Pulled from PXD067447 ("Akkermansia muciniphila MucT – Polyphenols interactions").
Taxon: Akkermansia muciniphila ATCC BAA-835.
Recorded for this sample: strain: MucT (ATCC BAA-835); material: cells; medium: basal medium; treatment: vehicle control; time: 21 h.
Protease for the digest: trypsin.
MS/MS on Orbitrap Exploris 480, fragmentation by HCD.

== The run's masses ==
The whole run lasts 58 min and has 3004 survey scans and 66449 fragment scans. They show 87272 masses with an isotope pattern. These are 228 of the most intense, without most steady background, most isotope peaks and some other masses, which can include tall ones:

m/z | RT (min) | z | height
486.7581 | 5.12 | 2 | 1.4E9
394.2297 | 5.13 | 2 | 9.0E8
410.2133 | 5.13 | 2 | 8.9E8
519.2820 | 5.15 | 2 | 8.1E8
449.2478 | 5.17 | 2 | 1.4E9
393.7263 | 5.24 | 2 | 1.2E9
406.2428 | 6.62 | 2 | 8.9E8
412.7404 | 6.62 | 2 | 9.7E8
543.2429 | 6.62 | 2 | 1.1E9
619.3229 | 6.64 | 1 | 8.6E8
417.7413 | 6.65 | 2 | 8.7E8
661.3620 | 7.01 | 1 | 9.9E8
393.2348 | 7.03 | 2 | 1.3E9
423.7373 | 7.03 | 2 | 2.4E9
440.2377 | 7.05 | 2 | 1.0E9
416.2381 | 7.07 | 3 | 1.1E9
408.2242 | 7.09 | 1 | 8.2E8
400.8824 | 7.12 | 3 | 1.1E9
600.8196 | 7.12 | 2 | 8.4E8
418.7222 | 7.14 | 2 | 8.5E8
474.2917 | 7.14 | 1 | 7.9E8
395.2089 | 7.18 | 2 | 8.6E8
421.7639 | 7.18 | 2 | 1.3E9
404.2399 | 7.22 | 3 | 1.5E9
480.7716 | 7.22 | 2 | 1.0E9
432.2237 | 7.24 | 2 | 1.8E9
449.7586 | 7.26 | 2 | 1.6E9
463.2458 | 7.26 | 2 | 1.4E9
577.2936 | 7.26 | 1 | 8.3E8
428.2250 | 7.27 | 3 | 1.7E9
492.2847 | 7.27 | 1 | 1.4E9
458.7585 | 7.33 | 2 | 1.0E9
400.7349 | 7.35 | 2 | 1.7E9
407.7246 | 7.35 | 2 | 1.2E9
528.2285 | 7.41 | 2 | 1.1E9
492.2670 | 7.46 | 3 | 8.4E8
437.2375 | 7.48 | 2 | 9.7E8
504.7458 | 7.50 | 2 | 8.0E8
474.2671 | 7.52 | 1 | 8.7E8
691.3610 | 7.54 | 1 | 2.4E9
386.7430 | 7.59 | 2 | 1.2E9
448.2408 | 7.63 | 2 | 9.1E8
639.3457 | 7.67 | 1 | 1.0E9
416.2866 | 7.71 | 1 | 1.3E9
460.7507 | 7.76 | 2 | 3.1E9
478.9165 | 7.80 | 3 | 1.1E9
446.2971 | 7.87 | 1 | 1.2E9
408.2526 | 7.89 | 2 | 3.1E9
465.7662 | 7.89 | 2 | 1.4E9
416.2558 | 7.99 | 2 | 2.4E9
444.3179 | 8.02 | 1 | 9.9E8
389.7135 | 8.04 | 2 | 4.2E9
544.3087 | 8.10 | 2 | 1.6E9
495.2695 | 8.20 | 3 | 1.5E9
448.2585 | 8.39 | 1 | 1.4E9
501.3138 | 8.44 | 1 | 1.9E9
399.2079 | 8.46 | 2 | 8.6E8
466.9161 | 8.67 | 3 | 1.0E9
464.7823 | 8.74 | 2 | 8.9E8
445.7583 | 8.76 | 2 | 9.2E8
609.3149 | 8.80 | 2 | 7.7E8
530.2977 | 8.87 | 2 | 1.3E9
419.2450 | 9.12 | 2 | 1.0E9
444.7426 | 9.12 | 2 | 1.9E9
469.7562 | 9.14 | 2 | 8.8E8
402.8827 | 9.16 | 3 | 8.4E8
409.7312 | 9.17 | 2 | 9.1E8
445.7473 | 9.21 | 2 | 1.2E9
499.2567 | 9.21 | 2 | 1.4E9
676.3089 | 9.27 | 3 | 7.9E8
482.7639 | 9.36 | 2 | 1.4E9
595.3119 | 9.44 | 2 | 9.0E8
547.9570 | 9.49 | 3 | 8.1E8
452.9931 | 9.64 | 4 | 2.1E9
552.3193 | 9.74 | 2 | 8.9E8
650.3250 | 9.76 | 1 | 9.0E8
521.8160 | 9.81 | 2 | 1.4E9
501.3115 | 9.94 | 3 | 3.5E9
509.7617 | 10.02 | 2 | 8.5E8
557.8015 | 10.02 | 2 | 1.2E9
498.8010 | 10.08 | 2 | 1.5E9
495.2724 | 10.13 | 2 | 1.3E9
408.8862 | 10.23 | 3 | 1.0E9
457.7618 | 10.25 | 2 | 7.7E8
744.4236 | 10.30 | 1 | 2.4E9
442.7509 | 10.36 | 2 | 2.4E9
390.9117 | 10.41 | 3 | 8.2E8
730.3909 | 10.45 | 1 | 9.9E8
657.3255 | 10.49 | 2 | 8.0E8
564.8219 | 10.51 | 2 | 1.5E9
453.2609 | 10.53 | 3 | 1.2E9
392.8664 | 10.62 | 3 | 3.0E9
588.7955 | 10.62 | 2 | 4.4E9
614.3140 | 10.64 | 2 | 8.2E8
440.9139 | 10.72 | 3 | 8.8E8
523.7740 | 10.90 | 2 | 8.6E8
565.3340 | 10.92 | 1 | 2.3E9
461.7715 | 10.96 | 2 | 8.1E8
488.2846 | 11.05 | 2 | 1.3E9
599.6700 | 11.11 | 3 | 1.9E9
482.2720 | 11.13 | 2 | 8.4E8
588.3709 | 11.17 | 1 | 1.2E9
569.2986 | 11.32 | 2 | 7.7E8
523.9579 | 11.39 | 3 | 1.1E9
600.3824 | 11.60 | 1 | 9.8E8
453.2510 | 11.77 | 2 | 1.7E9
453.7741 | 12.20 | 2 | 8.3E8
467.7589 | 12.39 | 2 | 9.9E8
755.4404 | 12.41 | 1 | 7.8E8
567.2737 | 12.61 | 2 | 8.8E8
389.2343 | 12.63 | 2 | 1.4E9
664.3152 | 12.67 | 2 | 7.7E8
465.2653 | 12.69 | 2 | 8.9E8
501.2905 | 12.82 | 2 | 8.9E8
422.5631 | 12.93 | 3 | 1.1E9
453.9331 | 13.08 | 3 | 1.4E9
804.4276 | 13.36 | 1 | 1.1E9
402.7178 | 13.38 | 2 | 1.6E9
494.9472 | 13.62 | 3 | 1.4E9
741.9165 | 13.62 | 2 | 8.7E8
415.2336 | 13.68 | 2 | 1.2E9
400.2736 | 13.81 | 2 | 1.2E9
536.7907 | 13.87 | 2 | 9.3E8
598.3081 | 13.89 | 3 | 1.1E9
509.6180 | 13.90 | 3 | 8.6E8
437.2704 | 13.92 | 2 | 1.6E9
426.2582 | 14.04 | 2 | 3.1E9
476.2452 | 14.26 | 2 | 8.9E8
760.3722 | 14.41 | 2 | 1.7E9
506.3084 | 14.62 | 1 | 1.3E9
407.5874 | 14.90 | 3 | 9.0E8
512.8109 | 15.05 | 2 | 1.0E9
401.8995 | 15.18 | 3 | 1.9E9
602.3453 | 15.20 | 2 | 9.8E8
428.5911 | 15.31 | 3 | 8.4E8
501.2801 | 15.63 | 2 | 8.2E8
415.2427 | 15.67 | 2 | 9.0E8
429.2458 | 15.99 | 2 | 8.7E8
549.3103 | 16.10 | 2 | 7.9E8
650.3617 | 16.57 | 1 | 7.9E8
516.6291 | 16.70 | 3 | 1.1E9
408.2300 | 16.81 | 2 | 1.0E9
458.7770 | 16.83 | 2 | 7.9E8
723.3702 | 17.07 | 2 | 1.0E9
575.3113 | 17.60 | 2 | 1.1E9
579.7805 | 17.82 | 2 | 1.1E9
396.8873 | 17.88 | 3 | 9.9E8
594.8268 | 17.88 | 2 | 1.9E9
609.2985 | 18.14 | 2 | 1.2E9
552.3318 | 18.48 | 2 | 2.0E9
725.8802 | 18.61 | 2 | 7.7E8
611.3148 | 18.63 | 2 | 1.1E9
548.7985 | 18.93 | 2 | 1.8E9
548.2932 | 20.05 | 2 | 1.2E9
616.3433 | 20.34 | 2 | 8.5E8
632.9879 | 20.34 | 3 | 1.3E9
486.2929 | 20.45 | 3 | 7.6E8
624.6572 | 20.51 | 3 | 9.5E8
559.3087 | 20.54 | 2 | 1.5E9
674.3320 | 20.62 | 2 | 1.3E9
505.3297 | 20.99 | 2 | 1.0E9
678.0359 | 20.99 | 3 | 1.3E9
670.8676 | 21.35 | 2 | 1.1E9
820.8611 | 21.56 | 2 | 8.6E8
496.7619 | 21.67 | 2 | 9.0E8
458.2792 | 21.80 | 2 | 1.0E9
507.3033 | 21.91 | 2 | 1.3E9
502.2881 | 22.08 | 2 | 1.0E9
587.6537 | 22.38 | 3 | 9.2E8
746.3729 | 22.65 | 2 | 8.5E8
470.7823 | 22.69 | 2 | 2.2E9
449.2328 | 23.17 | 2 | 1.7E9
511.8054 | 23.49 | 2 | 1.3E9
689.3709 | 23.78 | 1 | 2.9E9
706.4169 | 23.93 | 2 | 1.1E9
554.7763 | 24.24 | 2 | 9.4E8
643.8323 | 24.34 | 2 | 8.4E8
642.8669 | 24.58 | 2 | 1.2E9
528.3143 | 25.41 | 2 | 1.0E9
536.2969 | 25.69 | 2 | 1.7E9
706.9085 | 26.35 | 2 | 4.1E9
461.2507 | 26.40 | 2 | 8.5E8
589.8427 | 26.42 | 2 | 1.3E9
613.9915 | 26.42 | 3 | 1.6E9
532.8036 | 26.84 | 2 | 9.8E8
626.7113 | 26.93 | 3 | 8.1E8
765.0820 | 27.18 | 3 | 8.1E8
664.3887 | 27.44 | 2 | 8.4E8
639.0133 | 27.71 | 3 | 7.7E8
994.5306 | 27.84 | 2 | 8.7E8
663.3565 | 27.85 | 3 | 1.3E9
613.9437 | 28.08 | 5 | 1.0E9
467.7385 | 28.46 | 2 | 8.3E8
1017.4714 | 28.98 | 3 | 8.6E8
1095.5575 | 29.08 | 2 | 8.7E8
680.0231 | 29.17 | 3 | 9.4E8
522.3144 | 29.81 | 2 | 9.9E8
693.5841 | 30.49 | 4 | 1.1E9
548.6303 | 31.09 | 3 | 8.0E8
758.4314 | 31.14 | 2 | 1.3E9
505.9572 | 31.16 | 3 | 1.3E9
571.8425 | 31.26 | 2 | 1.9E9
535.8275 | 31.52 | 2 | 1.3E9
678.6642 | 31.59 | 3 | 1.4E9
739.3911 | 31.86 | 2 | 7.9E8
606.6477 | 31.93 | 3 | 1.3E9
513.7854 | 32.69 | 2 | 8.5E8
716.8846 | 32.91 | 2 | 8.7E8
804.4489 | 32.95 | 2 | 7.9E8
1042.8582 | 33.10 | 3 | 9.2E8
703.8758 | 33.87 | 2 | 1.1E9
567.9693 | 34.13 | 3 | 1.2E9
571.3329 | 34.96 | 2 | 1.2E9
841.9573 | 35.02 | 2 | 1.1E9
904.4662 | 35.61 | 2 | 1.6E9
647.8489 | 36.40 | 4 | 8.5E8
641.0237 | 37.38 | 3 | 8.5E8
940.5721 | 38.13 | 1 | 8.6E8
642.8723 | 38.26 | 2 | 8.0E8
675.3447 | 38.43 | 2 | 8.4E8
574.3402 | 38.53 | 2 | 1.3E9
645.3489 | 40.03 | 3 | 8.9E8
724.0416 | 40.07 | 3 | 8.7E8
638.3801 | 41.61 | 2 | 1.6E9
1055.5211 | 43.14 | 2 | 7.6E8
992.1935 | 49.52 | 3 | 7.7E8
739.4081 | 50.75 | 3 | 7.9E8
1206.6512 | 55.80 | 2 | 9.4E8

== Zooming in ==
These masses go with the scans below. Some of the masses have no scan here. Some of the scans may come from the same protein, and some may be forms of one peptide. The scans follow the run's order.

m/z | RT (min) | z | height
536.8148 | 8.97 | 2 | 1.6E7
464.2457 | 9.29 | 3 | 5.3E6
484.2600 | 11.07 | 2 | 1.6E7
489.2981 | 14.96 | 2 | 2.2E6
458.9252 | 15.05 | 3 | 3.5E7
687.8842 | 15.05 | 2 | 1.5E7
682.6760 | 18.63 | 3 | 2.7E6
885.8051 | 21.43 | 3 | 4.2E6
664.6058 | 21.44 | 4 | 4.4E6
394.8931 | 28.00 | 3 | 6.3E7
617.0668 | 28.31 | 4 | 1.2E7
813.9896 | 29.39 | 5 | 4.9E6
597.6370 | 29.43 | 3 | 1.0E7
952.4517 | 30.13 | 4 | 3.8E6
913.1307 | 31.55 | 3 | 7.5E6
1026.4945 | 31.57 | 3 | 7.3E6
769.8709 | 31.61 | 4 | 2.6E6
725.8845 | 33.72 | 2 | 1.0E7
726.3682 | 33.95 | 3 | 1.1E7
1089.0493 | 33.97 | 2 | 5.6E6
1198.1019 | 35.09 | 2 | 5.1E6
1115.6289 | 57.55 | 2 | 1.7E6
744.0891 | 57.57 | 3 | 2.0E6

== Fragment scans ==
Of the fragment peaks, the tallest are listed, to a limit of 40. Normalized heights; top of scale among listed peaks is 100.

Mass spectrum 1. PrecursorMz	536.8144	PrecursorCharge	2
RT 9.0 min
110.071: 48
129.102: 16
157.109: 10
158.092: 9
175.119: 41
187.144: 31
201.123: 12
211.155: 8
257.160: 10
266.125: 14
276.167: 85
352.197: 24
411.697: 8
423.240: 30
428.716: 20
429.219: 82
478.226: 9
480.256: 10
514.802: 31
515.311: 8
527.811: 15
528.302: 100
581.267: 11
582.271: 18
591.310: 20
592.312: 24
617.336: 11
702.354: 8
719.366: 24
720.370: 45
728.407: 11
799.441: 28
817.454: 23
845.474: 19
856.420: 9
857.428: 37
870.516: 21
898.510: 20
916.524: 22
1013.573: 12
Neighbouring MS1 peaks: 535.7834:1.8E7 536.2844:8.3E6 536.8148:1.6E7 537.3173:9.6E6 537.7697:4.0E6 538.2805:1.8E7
Best match: RVTVTGGGAVR, 99%
Protein: Sulfatase (Amuc_0953, B2UQQ0)
Marked peaks:
528.302	parent-NH3++
175.119	y1
799.441	b9
817.454	y9
916.524	y10
870.516	a10
898.510	b10
527.811	parent-H2O++
728.407	b8
617.336	y7
157.109	y1-H2O
257.160	y2-NH3
158.092	y1-NH3
Likely co-fragmented peptide: TIHQISDTR/2 at m/z 535.78, with y2 276.167, b3 352.197, y4 478.226, b4 480.256, y5 591.310, y6 719.366

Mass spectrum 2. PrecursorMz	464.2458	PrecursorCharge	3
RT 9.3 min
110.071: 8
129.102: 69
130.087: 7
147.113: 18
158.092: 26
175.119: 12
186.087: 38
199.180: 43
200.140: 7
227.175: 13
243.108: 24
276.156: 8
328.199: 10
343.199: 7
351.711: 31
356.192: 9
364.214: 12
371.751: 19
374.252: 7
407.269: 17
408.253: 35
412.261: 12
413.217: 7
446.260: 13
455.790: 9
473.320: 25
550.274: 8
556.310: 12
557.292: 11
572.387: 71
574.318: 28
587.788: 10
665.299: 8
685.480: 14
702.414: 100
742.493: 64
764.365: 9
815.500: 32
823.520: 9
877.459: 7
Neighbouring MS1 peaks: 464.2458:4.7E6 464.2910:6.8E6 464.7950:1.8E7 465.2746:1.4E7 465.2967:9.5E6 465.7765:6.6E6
Best match: AKQWIVDHHEK, 90%
Protein: Sulfatase (Amuc_0953, B2UQQ0)
Marked peaks:
129.102	y1-H2O
147.113	y1
587.788	y9-NH3++
328.199	b3
764.365	y6
276.156	y2
550.274	y4
110.071	immonium H
665.299	y5
877.459	y7
200.140	b2
413.217	y3
130.087	y1-NH3

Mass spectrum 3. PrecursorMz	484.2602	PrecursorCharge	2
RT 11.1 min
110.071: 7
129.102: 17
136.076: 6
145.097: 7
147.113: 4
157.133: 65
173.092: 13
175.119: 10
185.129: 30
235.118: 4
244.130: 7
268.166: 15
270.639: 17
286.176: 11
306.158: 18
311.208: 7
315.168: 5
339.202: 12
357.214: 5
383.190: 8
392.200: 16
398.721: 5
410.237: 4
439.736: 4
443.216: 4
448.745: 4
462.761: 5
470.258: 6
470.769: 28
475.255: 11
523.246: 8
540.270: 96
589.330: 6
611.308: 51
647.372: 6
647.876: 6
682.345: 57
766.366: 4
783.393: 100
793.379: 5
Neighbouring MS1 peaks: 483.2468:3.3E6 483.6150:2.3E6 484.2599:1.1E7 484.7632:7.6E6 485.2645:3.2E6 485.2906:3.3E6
Best match: ALTAAPHMR, 99%
Protein: Sulfatase (Amuc_0953, B2UQQ0)
Marked peaks:
783.393	y7
540.270	y4
157.133	a2
682.345	y6
611.308	y5
185.129	b2
306.158	y2
270.639	y4++
392.200	y7++
268.166	b3-H2O
173.092	int. TA
339.202	b4-H2O
286.176	b3
475.255	parent-H2O++
175.119	y1
523.246	y4-NH3
383.190	y7-H2O++
145.097	int. TA-CO
244.130	int. TAA
110.071	immonium H
357.214	b4
235.118	int. PH
766.366	y7-NH3
410.237	b5-H2O
448.745	y8++
439.736	y8-H2O++
443.216	y3

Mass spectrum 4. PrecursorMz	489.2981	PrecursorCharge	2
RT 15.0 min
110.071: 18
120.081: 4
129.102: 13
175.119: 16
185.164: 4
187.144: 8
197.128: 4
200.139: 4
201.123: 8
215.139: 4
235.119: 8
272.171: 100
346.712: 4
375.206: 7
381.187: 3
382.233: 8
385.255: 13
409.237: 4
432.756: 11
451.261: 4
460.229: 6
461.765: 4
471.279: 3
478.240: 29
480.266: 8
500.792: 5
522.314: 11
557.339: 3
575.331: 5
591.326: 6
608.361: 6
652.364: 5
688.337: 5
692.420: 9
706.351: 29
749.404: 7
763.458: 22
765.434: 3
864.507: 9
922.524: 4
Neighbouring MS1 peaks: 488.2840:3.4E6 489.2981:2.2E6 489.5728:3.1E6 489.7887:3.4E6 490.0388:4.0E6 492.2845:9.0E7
Best match: LTAGLHPIR, 99%
Protein: Sulfatase (Amuc_0953, B2UQQ0)
Marked peaks:
763.458	y7
110.071	immonium H
175.119	y1
385.255	y3
432.756	y8++
522.314	y4
864.507	y8
692.420	y6
187.144	a2
382.233	y7++
575.331	b6-H2O
215.139	b2
197.128	b2-H2O
346.712	y6++

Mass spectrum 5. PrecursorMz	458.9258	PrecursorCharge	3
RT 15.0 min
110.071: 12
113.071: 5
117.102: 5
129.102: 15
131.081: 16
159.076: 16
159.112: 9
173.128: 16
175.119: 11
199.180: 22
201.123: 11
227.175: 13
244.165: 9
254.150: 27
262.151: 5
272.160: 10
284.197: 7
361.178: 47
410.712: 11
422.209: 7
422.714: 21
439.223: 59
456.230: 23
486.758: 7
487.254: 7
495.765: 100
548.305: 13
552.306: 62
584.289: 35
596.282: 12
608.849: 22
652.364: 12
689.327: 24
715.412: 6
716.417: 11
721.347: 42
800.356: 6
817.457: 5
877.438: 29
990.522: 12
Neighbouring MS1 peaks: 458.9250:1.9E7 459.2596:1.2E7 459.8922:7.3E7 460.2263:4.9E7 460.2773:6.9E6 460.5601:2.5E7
Best match: ASLLLGVHQGHSR, 99%
Protein: Sulfatase (Amuc_0953, B2UQQ0)
Marked peaks:
495.765	y9++
552.306	y10++
439.223	y8++
361.178	y6++
721.347	y6
584.289	y5
877.438	y8
254.150	b3-H2O
456.230	y4
199.180	int. LL-CO
608.849	y11++
173.128	int. SL-CO
131.081	a2
159.076	b2
227.175	int. LL
548.305	b11-H2O++
652.364	y12++
990.522	y9
110.071	immonium H
201.123	int. SL
175.119	y1
410.712	y7++
272.160	b3
244.165	a3
487.254	y9-NH3++
284.197	int. LLG
486.758	y9-H2O++
262.151	y2

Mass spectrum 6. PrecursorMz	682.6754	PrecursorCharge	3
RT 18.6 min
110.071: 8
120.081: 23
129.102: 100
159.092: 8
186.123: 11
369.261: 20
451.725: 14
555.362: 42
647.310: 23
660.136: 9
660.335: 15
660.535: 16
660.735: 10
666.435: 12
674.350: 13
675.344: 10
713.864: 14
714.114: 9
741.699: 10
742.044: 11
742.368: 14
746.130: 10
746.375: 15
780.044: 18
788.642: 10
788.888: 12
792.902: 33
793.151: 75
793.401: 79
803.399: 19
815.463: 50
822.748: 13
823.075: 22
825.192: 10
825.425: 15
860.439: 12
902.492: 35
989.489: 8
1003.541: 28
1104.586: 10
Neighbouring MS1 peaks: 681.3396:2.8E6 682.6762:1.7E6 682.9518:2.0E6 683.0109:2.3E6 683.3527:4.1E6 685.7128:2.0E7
Best match: SAGYHTAAIGKWGVGGGGQSGK, 60%
Protein: Sulfatase (Amuc_0953, B2UQQ0), if the peptide is right
Marked peaks:
129.102	y1-H2O
647.310	y8
803.399	y10
746.375	y9
825.425	y18-H2O++
186.123	y2-H2O
159.092	immonium W
989.489	y11
110.071	immonium H

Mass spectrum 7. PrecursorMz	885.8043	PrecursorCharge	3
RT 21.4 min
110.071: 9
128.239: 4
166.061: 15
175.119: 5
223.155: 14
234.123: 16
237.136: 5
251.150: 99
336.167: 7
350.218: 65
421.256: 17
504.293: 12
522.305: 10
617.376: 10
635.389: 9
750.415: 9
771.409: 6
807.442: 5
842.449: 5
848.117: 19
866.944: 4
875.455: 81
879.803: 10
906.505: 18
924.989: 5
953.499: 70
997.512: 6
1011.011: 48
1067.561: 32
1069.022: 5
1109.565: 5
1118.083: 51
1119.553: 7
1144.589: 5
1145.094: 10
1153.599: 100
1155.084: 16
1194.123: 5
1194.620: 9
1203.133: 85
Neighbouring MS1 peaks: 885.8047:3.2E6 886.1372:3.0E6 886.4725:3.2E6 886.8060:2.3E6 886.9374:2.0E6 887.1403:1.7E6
Best match: LHVATLDGVPQNSAVRPETPAQQAR, 99%
Protein: Sulfatase (Amuc_0953, B2UQQ0)
Marked peaks:
1153.599	y10
251.150	b2
1203.133	y23++
875.455	y16++
953.499	y18++
350.218	b3
1118.083	y21++
1011.011	y19++
1067.561	y20++
906.505	b9
421.256	b4
223.155	a2
504.293	b5-H2O
522.305	b5
879.803	parent-H2O+++
1145.094	y22-NH3++
617.376	b6-H2O
750.415	b7
110.071	immonium H
1194.620	y23-NH3++
635.389	b6
771.409	y7
997.512	y9
924.989	y17++
237.136	int. HV
1109.565	y21-NH3++
175.119	y1
1144.589	y22-H2O++
1194.123	y23-H2O++
807.442	b8
866.944	y16-NH3++

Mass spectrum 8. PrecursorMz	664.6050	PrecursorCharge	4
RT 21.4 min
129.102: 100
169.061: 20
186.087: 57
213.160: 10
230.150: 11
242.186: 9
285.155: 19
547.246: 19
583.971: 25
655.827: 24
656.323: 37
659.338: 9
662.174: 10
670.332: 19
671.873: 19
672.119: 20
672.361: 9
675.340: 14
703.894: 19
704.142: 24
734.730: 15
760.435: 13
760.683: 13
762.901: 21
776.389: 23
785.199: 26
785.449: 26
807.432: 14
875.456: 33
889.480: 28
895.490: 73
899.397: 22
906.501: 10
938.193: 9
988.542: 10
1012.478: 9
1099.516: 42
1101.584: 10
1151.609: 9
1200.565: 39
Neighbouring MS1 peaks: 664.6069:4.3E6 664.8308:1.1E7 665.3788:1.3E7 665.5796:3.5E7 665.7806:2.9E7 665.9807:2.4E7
Same neutral mass as scan 7, at another charge and at about the same time. Recurring here: that scan's b8, b9 and y16++.
Best match: LHVATLDGVPQNSAVRPETPAQQAR, 60%
Protein: Sulfatase (Amuc_0953, B2UQQ0), if the peptide is right
Marked peaks:
875.456	y16++
583.971	y16+++
762.901	y14++
807.432	b8
906.501	b9
Likely co-fragmented peptide: GQVIIKPGTVKPHKNFKAEVYVLTKEEGGR/5 at m/z 665.38, with b2 186.087, b3 285.155, y5 547.246, y6 675.340, y7 776.389, y8 889.480, y9 988.542, y10 1151.609

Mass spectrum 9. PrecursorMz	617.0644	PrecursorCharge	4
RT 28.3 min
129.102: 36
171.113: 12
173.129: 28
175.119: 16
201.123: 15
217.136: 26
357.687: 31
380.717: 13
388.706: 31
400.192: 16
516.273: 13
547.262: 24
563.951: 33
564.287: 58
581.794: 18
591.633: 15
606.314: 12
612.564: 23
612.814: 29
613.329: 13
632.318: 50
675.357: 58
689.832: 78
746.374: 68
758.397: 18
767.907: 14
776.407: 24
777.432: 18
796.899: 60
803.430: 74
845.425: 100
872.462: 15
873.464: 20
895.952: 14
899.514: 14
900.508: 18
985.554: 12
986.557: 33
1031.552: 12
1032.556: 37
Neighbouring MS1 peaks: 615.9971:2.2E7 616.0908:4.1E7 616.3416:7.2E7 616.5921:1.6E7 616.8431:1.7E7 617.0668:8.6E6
Best match: RNEFKTPTLDTMAAEGMQLRR, 99%
Protein: Sulfatase (Amuc_0953, B2UQQ0)
Marked peaks:
845.425	y15++
689.832	y12++
746.374	y13++
796.899	y14++
675.357	b5
564.287	y15+++ iso1
632.318	y11++
563.951	y15+++
388.706	b6++
612.814	parent-NH3++++
547.262	b4
776.407	b6
612.564	parent-H2O++++
873.464	b7
758.397	b6-H2O
581.794	y10++
400.192	b3
175.119	y1
895.952	y16++
380.717	y6++
516.273	y9++
1031.552	y9

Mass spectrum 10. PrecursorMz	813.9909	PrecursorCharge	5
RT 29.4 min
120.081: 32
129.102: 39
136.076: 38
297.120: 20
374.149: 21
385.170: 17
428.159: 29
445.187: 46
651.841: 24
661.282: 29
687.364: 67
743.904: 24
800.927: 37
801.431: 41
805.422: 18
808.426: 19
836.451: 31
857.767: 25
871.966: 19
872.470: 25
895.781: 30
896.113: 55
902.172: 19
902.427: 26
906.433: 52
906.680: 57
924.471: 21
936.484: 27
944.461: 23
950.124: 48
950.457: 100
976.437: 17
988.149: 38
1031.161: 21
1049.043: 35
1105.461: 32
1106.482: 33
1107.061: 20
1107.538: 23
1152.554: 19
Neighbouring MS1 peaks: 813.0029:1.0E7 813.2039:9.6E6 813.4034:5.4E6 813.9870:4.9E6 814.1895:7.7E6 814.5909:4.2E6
Best match: MGNAAPATDFEIYDTEKDPQEAANLAASRPDLQEKMK, 90%
Protein: Sulfatase (Amuc_0953, B2UQQ0)
Marked peaks:
950.457	y25+++ iso1
687.364	y12++
896.113	y24+++ iso1
950.124	y25+++
445.187	b5
801.431	y14++ iso1
129.102	y1-H2O
136.076	immonium Y
800.927	y14++
1049.043	y19++
120.081	immonium F
1105.461	b11
836.451	y15++
895.781	y24+++
661.282	int. PATDFE
428.159	b5-NH3
936.484	y17++
872.470	y16++ iso1
743.904	y13++
651.841	y11++
374.149	b4
871.966	y16++
385.170	int. PATD

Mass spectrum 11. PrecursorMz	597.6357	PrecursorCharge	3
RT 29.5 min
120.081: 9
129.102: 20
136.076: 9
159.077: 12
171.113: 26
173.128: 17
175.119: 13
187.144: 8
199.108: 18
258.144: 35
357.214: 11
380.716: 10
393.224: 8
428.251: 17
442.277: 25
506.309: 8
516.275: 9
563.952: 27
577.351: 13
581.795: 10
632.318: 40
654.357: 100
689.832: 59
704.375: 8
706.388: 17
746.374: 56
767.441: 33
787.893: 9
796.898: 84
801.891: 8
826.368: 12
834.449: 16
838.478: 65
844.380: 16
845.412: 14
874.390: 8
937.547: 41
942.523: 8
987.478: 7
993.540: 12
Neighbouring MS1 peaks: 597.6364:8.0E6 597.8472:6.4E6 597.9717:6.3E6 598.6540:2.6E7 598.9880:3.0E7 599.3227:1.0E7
Compared with scan 9, this peptide measures about 674.34 Da lighter. Recurring here: that scan's y6++, y9++, y10++, y11++, y12++, y13++, y14++ and y15+++.
Best match: TPTLDTMAAEGMQLRR, 99%
Protein: Sulfatase (Amuc_0953, B2UQQ0)
Marked peaks:
796.898	y14++
689.832	y12++
746.374	y13++
632.318	y11++
563.952	y15+++
171.113	a2
199.108	b2
175.119	y1
581.795	y10++
380.716	y6++
516.275	y9++
787.893	y14-H2O++

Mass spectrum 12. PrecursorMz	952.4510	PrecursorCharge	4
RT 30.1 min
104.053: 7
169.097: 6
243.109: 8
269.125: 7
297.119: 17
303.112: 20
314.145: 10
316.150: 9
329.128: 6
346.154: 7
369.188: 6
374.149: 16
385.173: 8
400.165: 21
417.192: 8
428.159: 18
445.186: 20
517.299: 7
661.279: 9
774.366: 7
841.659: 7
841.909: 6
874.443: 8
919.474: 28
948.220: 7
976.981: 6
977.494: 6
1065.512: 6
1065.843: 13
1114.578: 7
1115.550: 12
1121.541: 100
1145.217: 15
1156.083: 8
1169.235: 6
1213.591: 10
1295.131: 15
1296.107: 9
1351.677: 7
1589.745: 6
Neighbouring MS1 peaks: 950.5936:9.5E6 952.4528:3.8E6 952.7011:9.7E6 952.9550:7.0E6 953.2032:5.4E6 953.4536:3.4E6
Against scan 10, this peptide measures about 259.14 Da lighter. Recurring here: that scan's b4 and b5. Moved by the same mass, divided by the ion's charge: scan 10's y19++ to 919.474 (y17++ here).
Best match: MGNAAPATDFEIYDTEKDPQEAANLAASRPDLQEK, 90%
Protein: Sulfatase (Amuc_0953, B2UQQ0)
Marked peaks:
1121.541	y30+++
919.474	y17++
445.186	b5
303.112	b3
428.159	b5-NH3
374.149	b4
1145.217	y31+++
1295.131	y23++
1065.843	y28+++ iso1
314.145	int. GNAA
1213.591	y22++
661.279	int. PATDFE
243.109	int. GNA
1156.083	y21++
385.173	int. PATD
417.192	a5
346.154	a4
104.053	immonium M
1114.578	y10
517.299	y4
1351.677	y24++
169.097	int. AP
1065.512	y28+++
976.981	y18++
369.188	int. RPD

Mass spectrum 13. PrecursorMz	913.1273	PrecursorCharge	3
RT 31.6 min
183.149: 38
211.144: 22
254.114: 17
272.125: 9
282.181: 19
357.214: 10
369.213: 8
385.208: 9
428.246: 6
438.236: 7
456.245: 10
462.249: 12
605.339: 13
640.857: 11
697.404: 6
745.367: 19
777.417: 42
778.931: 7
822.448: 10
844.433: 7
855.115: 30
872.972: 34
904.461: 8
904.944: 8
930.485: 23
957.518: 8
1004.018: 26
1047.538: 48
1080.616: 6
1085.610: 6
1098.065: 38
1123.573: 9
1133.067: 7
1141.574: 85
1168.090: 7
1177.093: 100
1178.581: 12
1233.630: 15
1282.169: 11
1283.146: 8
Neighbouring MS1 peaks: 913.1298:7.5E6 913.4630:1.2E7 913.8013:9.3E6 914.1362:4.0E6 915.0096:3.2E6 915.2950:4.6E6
Best match: SSPIASTSFDTSYIAPVSAPAGLREGR, 90%
Protein: Sulfatase (Amuc_0953, B2UQQ0)
Marked peaks:
1177.093	y23++
1141.574	y22++
1047.538	y20++
183.149	int. PI-CO
1098.065	y21++
872.972	y17++
855.115	y25+++
1004.018	y19++
930.485	y18++
211.144	int. PI
282.181	int. PIA
254.114	b3-H2O
1233.630	y24++
605.339	y12++
640.857	y13++
1282.169	y25++
822.448	y16++
357.214	a4
456.245	b5
385.208	b4
272.125	b3
369.213	int. SPIA
438.236	b5-H2O
778.931	y15++
1168.090	y23-H2O++
1133.067	y22-NH3++
697.404	y14++
428.246	y8++

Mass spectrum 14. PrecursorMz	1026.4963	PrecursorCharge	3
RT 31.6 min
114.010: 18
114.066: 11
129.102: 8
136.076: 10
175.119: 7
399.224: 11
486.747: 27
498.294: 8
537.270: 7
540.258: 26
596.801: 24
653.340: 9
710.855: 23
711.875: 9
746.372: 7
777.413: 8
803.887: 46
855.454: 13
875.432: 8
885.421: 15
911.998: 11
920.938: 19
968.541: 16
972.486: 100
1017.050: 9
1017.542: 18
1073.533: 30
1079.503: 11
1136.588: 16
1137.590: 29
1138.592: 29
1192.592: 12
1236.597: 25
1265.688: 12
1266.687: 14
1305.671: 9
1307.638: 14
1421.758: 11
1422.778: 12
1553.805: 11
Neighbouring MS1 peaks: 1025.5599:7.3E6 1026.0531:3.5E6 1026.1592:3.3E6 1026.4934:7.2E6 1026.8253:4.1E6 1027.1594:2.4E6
Best match: AFVHLHDMQLIDADYAYTPGTQAASNAR selected as M+1, 90%
Protein: Sulfatase (Amuc_0953, B2UQQ0)
Marked peaks:
972.486	y10
803.887	b14++
1073.533	y11
486.747	y10++
540.258	b9++
1236.597	y12
596.801	b10++
710.855	b12++
920.938	b16++
885.421	b15++
1307.638	y13
1192.592	b10
1079.503	b9
136.076	immonium Y
653.340	b11++
1305.671	b11
875.432	y9
175.119	y1
537.270	y11++
746.372	b13++

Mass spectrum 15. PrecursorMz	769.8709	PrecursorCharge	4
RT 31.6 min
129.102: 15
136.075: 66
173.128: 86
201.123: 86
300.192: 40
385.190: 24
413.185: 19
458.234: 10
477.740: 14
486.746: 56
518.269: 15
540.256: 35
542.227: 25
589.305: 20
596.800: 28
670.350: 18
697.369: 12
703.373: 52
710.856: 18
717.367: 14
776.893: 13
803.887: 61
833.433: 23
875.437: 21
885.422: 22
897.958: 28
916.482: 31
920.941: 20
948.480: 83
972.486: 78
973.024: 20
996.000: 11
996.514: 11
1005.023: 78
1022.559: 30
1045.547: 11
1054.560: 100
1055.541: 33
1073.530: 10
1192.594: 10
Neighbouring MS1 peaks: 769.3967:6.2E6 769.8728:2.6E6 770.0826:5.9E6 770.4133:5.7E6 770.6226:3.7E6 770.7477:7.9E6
Best match: AFVHLHDMQLIDADYAYTPGTQAASNAR, 90%
Protein: Sulfatase (Amuc_0953, B2UQQ0)
Marked peaks:
972.486	y10
136.075	immonium Y
803.887	b14++
486.746	y10++
540.256	b9++
596.800	b10++
885.422	b15++
875.437	y9
589.305	y6
920.941	b16++
710.856	b12++
518.269	y5
477.740	y10-H2O++
717.367	y7
1192.594	b10
1073.530	y11

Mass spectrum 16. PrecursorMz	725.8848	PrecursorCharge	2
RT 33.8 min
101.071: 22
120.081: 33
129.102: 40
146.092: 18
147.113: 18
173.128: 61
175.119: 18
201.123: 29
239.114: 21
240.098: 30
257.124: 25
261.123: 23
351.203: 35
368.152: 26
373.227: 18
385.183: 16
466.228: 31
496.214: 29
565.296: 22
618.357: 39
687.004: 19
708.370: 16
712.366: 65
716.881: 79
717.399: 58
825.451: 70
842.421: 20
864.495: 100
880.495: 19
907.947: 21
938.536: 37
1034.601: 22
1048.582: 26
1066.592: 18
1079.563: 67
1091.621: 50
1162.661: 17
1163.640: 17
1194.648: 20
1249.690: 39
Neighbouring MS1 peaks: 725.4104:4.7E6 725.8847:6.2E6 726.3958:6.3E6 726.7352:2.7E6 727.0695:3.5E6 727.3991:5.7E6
Best match: QQQQIIFVDGFK, 90%
Protein: Sulfatase (Amuc_0953, B2UQQ0)
Marked peaks:
716.881	parent-H2O++
825.451	y7
712.366	y6
129.102	y1-H2O
938.536	y8
351.203	y3
120.081	immonium F
466.228	y4
240.098	b2-NH3
496.214	b4-NH3
1048.582	y9-H2O
368.152	b3-NH3
257.124	b2
101.071	a1
565.296	y5
239.114	b2-H2O
1194.648	y10
147.113	y1
1066.592	y9
385.183	b3
Likely co-fragmented peptide: SISAGGIFVTSAIAR/2 at m/z 725.40, with y1 175.119, b2 201.123, y6 618.357, y8 864.495, y10 1034.601, y11 1091.621, y12 1162.661, y13 1249.690

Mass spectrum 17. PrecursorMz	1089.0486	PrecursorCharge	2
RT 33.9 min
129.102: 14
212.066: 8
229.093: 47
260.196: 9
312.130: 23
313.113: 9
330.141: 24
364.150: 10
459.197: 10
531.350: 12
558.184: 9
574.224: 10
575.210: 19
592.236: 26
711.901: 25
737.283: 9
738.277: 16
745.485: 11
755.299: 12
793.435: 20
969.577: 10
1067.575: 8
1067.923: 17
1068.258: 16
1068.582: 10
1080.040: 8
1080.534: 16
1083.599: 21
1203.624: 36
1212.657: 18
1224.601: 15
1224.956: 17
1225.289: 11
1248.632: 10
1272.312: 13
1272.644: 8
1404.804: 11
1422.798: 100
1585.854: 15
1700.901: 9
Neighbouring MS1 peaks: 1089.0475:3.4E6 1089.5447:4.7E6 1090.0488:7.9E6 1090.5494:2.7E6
Best match: NNTFDYPIENSHTLGTLLK, 99%
Protein: Sulfatase (Amuc_0953, B2UQQ0)
Marked peaks:
1422.798	y13
229.093	b2
592.236	b5
711.901	y13++
330.141	b3
312.130	b3-H2O
793.435	y14++
575.210	b5-NH3
1212.657	y11
738.277	b6-NH3
1080.534	parent-NH3++
1585.854	y14
129.102	y1-H2O
531.350	y5
755.299	b6
745.485	y7
364.150	int. TFD
969.577	y9
459.197	b4-H2O
574.224	b5-H2O
1700.901	y15
737.283	b6-H2O
260.196	y2
313.113	b3-NH3
212.066	b2-NH3
1080.040	parent-H2O++

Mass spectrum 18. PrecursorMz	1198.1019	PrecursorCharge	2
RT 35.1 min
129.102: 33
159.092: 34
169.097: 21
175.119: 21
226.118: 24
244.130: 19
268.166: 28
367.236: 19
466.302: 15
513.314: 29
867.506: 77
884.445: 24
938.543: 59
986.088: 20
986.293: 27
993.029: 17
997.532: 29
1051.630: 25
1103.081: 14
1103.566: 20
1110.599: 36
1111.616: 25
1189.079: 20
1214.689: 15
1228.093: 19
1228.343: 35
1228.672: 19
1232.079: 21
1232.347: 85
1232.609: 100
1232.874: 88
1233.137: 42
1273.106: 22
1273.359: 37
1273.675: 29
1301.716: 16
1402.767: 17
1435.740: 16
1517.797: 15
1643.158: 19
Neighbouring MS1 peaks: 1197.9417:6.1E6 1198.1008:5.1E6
Best match: SSPIASTSFDTSYIAPVSAPAGLR, 90%
Protein: Sulfatase (Amuc_0953, B2UQQ0)
Marked peaks:
867.506	y9
938.543	y10
513.314	y5
268.166	int. APV
1051.630	y11
226.118	int. PAG
175.119	y1
244.130	a3
1402.767	y14
1301.716	y13
1517.797	y15
1214.689	y12

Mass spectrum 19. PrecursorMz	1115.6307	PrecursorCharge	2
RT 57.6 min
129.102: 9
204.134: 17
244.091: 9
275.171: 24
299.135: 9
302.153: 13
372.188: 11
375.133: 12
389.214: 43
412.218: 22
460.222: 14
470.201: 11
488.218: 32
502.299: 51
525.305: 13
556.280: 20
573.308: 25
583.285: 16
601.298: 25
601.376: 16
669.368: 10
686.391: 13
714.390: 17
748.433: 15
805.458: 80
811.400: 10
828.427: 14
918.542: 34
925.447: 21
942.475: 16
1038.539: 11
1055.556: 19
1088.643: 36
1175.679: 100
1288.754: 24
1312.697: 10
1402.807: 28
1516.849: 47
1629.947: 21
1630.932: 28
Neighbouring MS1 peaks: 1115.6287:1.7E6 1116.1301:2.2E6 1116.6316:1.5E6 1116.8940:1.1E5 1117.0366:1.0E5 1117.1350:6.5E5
Best match: IGEGMLLNNISGLIGFVLNAGK, 90%
Protein: Sulfatase (Amuc_0953, B2UQQ0)
Marked peaks:
1175.679	y12
805.458	y8
502.299	y5
1516.849	y15
389.214	y4
1088.643	y11
918.542	y9
488.218	b5
1402.807	y14
601.298	b6
573.308	a6
275.171	y3
1288.754	y13
925.447	b9-NH3
1629.947	y16
1055.556	b10
714.390	b7
204.134	y2
583.285	b6-H2O
942.475	b9
748.433	y7
460.222	a5
828.427	b8
302.153	int. GML
686.391	a7
375.133	int. GEGM
372.188	y4-NH3
811.400	b8-NH3
1312.697	b13
244.091	int. GEG
129.102	y1-H2O

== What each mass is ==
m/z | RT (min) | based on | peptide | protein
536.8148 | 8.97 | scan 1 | RVTVTGGGAVR | Sulfatase (B2UQQ0)
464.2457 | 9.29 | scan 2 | AKQWIVDHHEK | Sulfatase (B2UQQ0)
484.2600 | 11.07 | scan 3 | ALTAAPHMR | Sulfatase (B2UQQ0)
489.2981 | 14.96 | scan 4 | LTAGLHPIR | Sulfatase (B2UQQ0)
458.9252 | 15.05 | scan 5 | ASLLLGVHQGHSR | Sulfatase (B2UQQ0)
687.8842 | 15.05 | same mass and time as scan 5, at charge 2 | ASLLLGVHQGHSR | Sulfatase (B2UQQ0)
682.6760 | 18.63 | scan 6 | SAGYHTAAIGKWGVGGGGQSGK (uncertain) | Sulfatase (B2UQQ0), if the peptide is right
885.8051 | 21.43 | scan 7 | LHVATLDGVPQNSAVRPETPAQQAR | Sulfatase (B2UQQ0)
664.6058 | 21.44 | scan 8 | LHVATLDGVPQNSAVRPETPAQQAR (uncertain) | Sulfatase (B2UQQ0), if the peptide is right
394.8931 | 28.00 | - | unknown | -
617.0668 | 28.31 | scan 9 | RNEFKTPTLDTMAAEGMQLRR | Sulfatase (B2UQQ0)
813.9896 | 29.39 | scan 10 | MGNAAPATDFEIYDTEKDPQEAANLAASRPDLQEKMK | Sulfatase (B2UQQ0)
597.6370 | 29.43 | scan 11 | TPTLDTMAAEGMQLRR | Sulfatase (B2UQQ0)
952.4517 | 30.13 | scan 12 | MGNAAPATDFEIYDTEKDPQEAANLAASRPDLQEK | Sulfatase (B2UQQ0)
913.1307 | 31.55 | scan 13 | SSPIASTSFDTSYIAPVSAPAGLREGR | Sulfatase (B2UQQ0)
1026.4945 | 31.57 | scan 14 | AFVHLHDMQLIDADYAYTPGTQAASNAR selected as M+1 | Sulfatase (B2UQQ0)
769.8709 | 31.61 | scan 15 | AFVHLHDMQLIDADYAYTPGTQAASNAR | Sulfatase (B2UQQ0)
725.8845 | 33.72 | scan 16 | QQQQIIFVDGFK | Sulfatase (B2UQQ0)
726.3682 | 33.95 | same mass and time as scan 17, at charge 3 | NNTFDYPIENSHTLGTLLK | Sulfatase (B2UQQ0)
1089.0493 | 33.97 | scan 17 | NNTFDYPIENSHTLGTLLK | Sulfatase (B2UQQ0)
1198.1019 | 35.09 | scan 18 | SSPIASTSFDTSYIAPVSAPAGLR | Sulfatase (B2UQQ0)
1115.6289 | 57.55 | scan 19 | IGEGMLLNNISGLIGFVLNAGK | Sulfatase (B2UQQ0)
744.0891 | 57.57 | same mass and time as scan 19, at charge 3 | IGEGMLLNNISGLIGFVLNAGK | Sulfatase (B2UQQ0)

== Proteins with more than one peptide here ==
- Scans 1, 2, 3, 4, 5, 7, 9, 10, 11, 12, 13, 14, 15, 16, 17, 18 and 19: 16 peptides of Sulfatase (Amuc_0953, B2UQQ0). These scans cover residues 183-215, 404-428, 537-557, 570-582, 586-604, 627-635, 694-704, 948-959, 963-999, 1008-1034, 1109-1136 and 1153-1161 of its 1414 residues. Scans 6 and 8 may belong here too.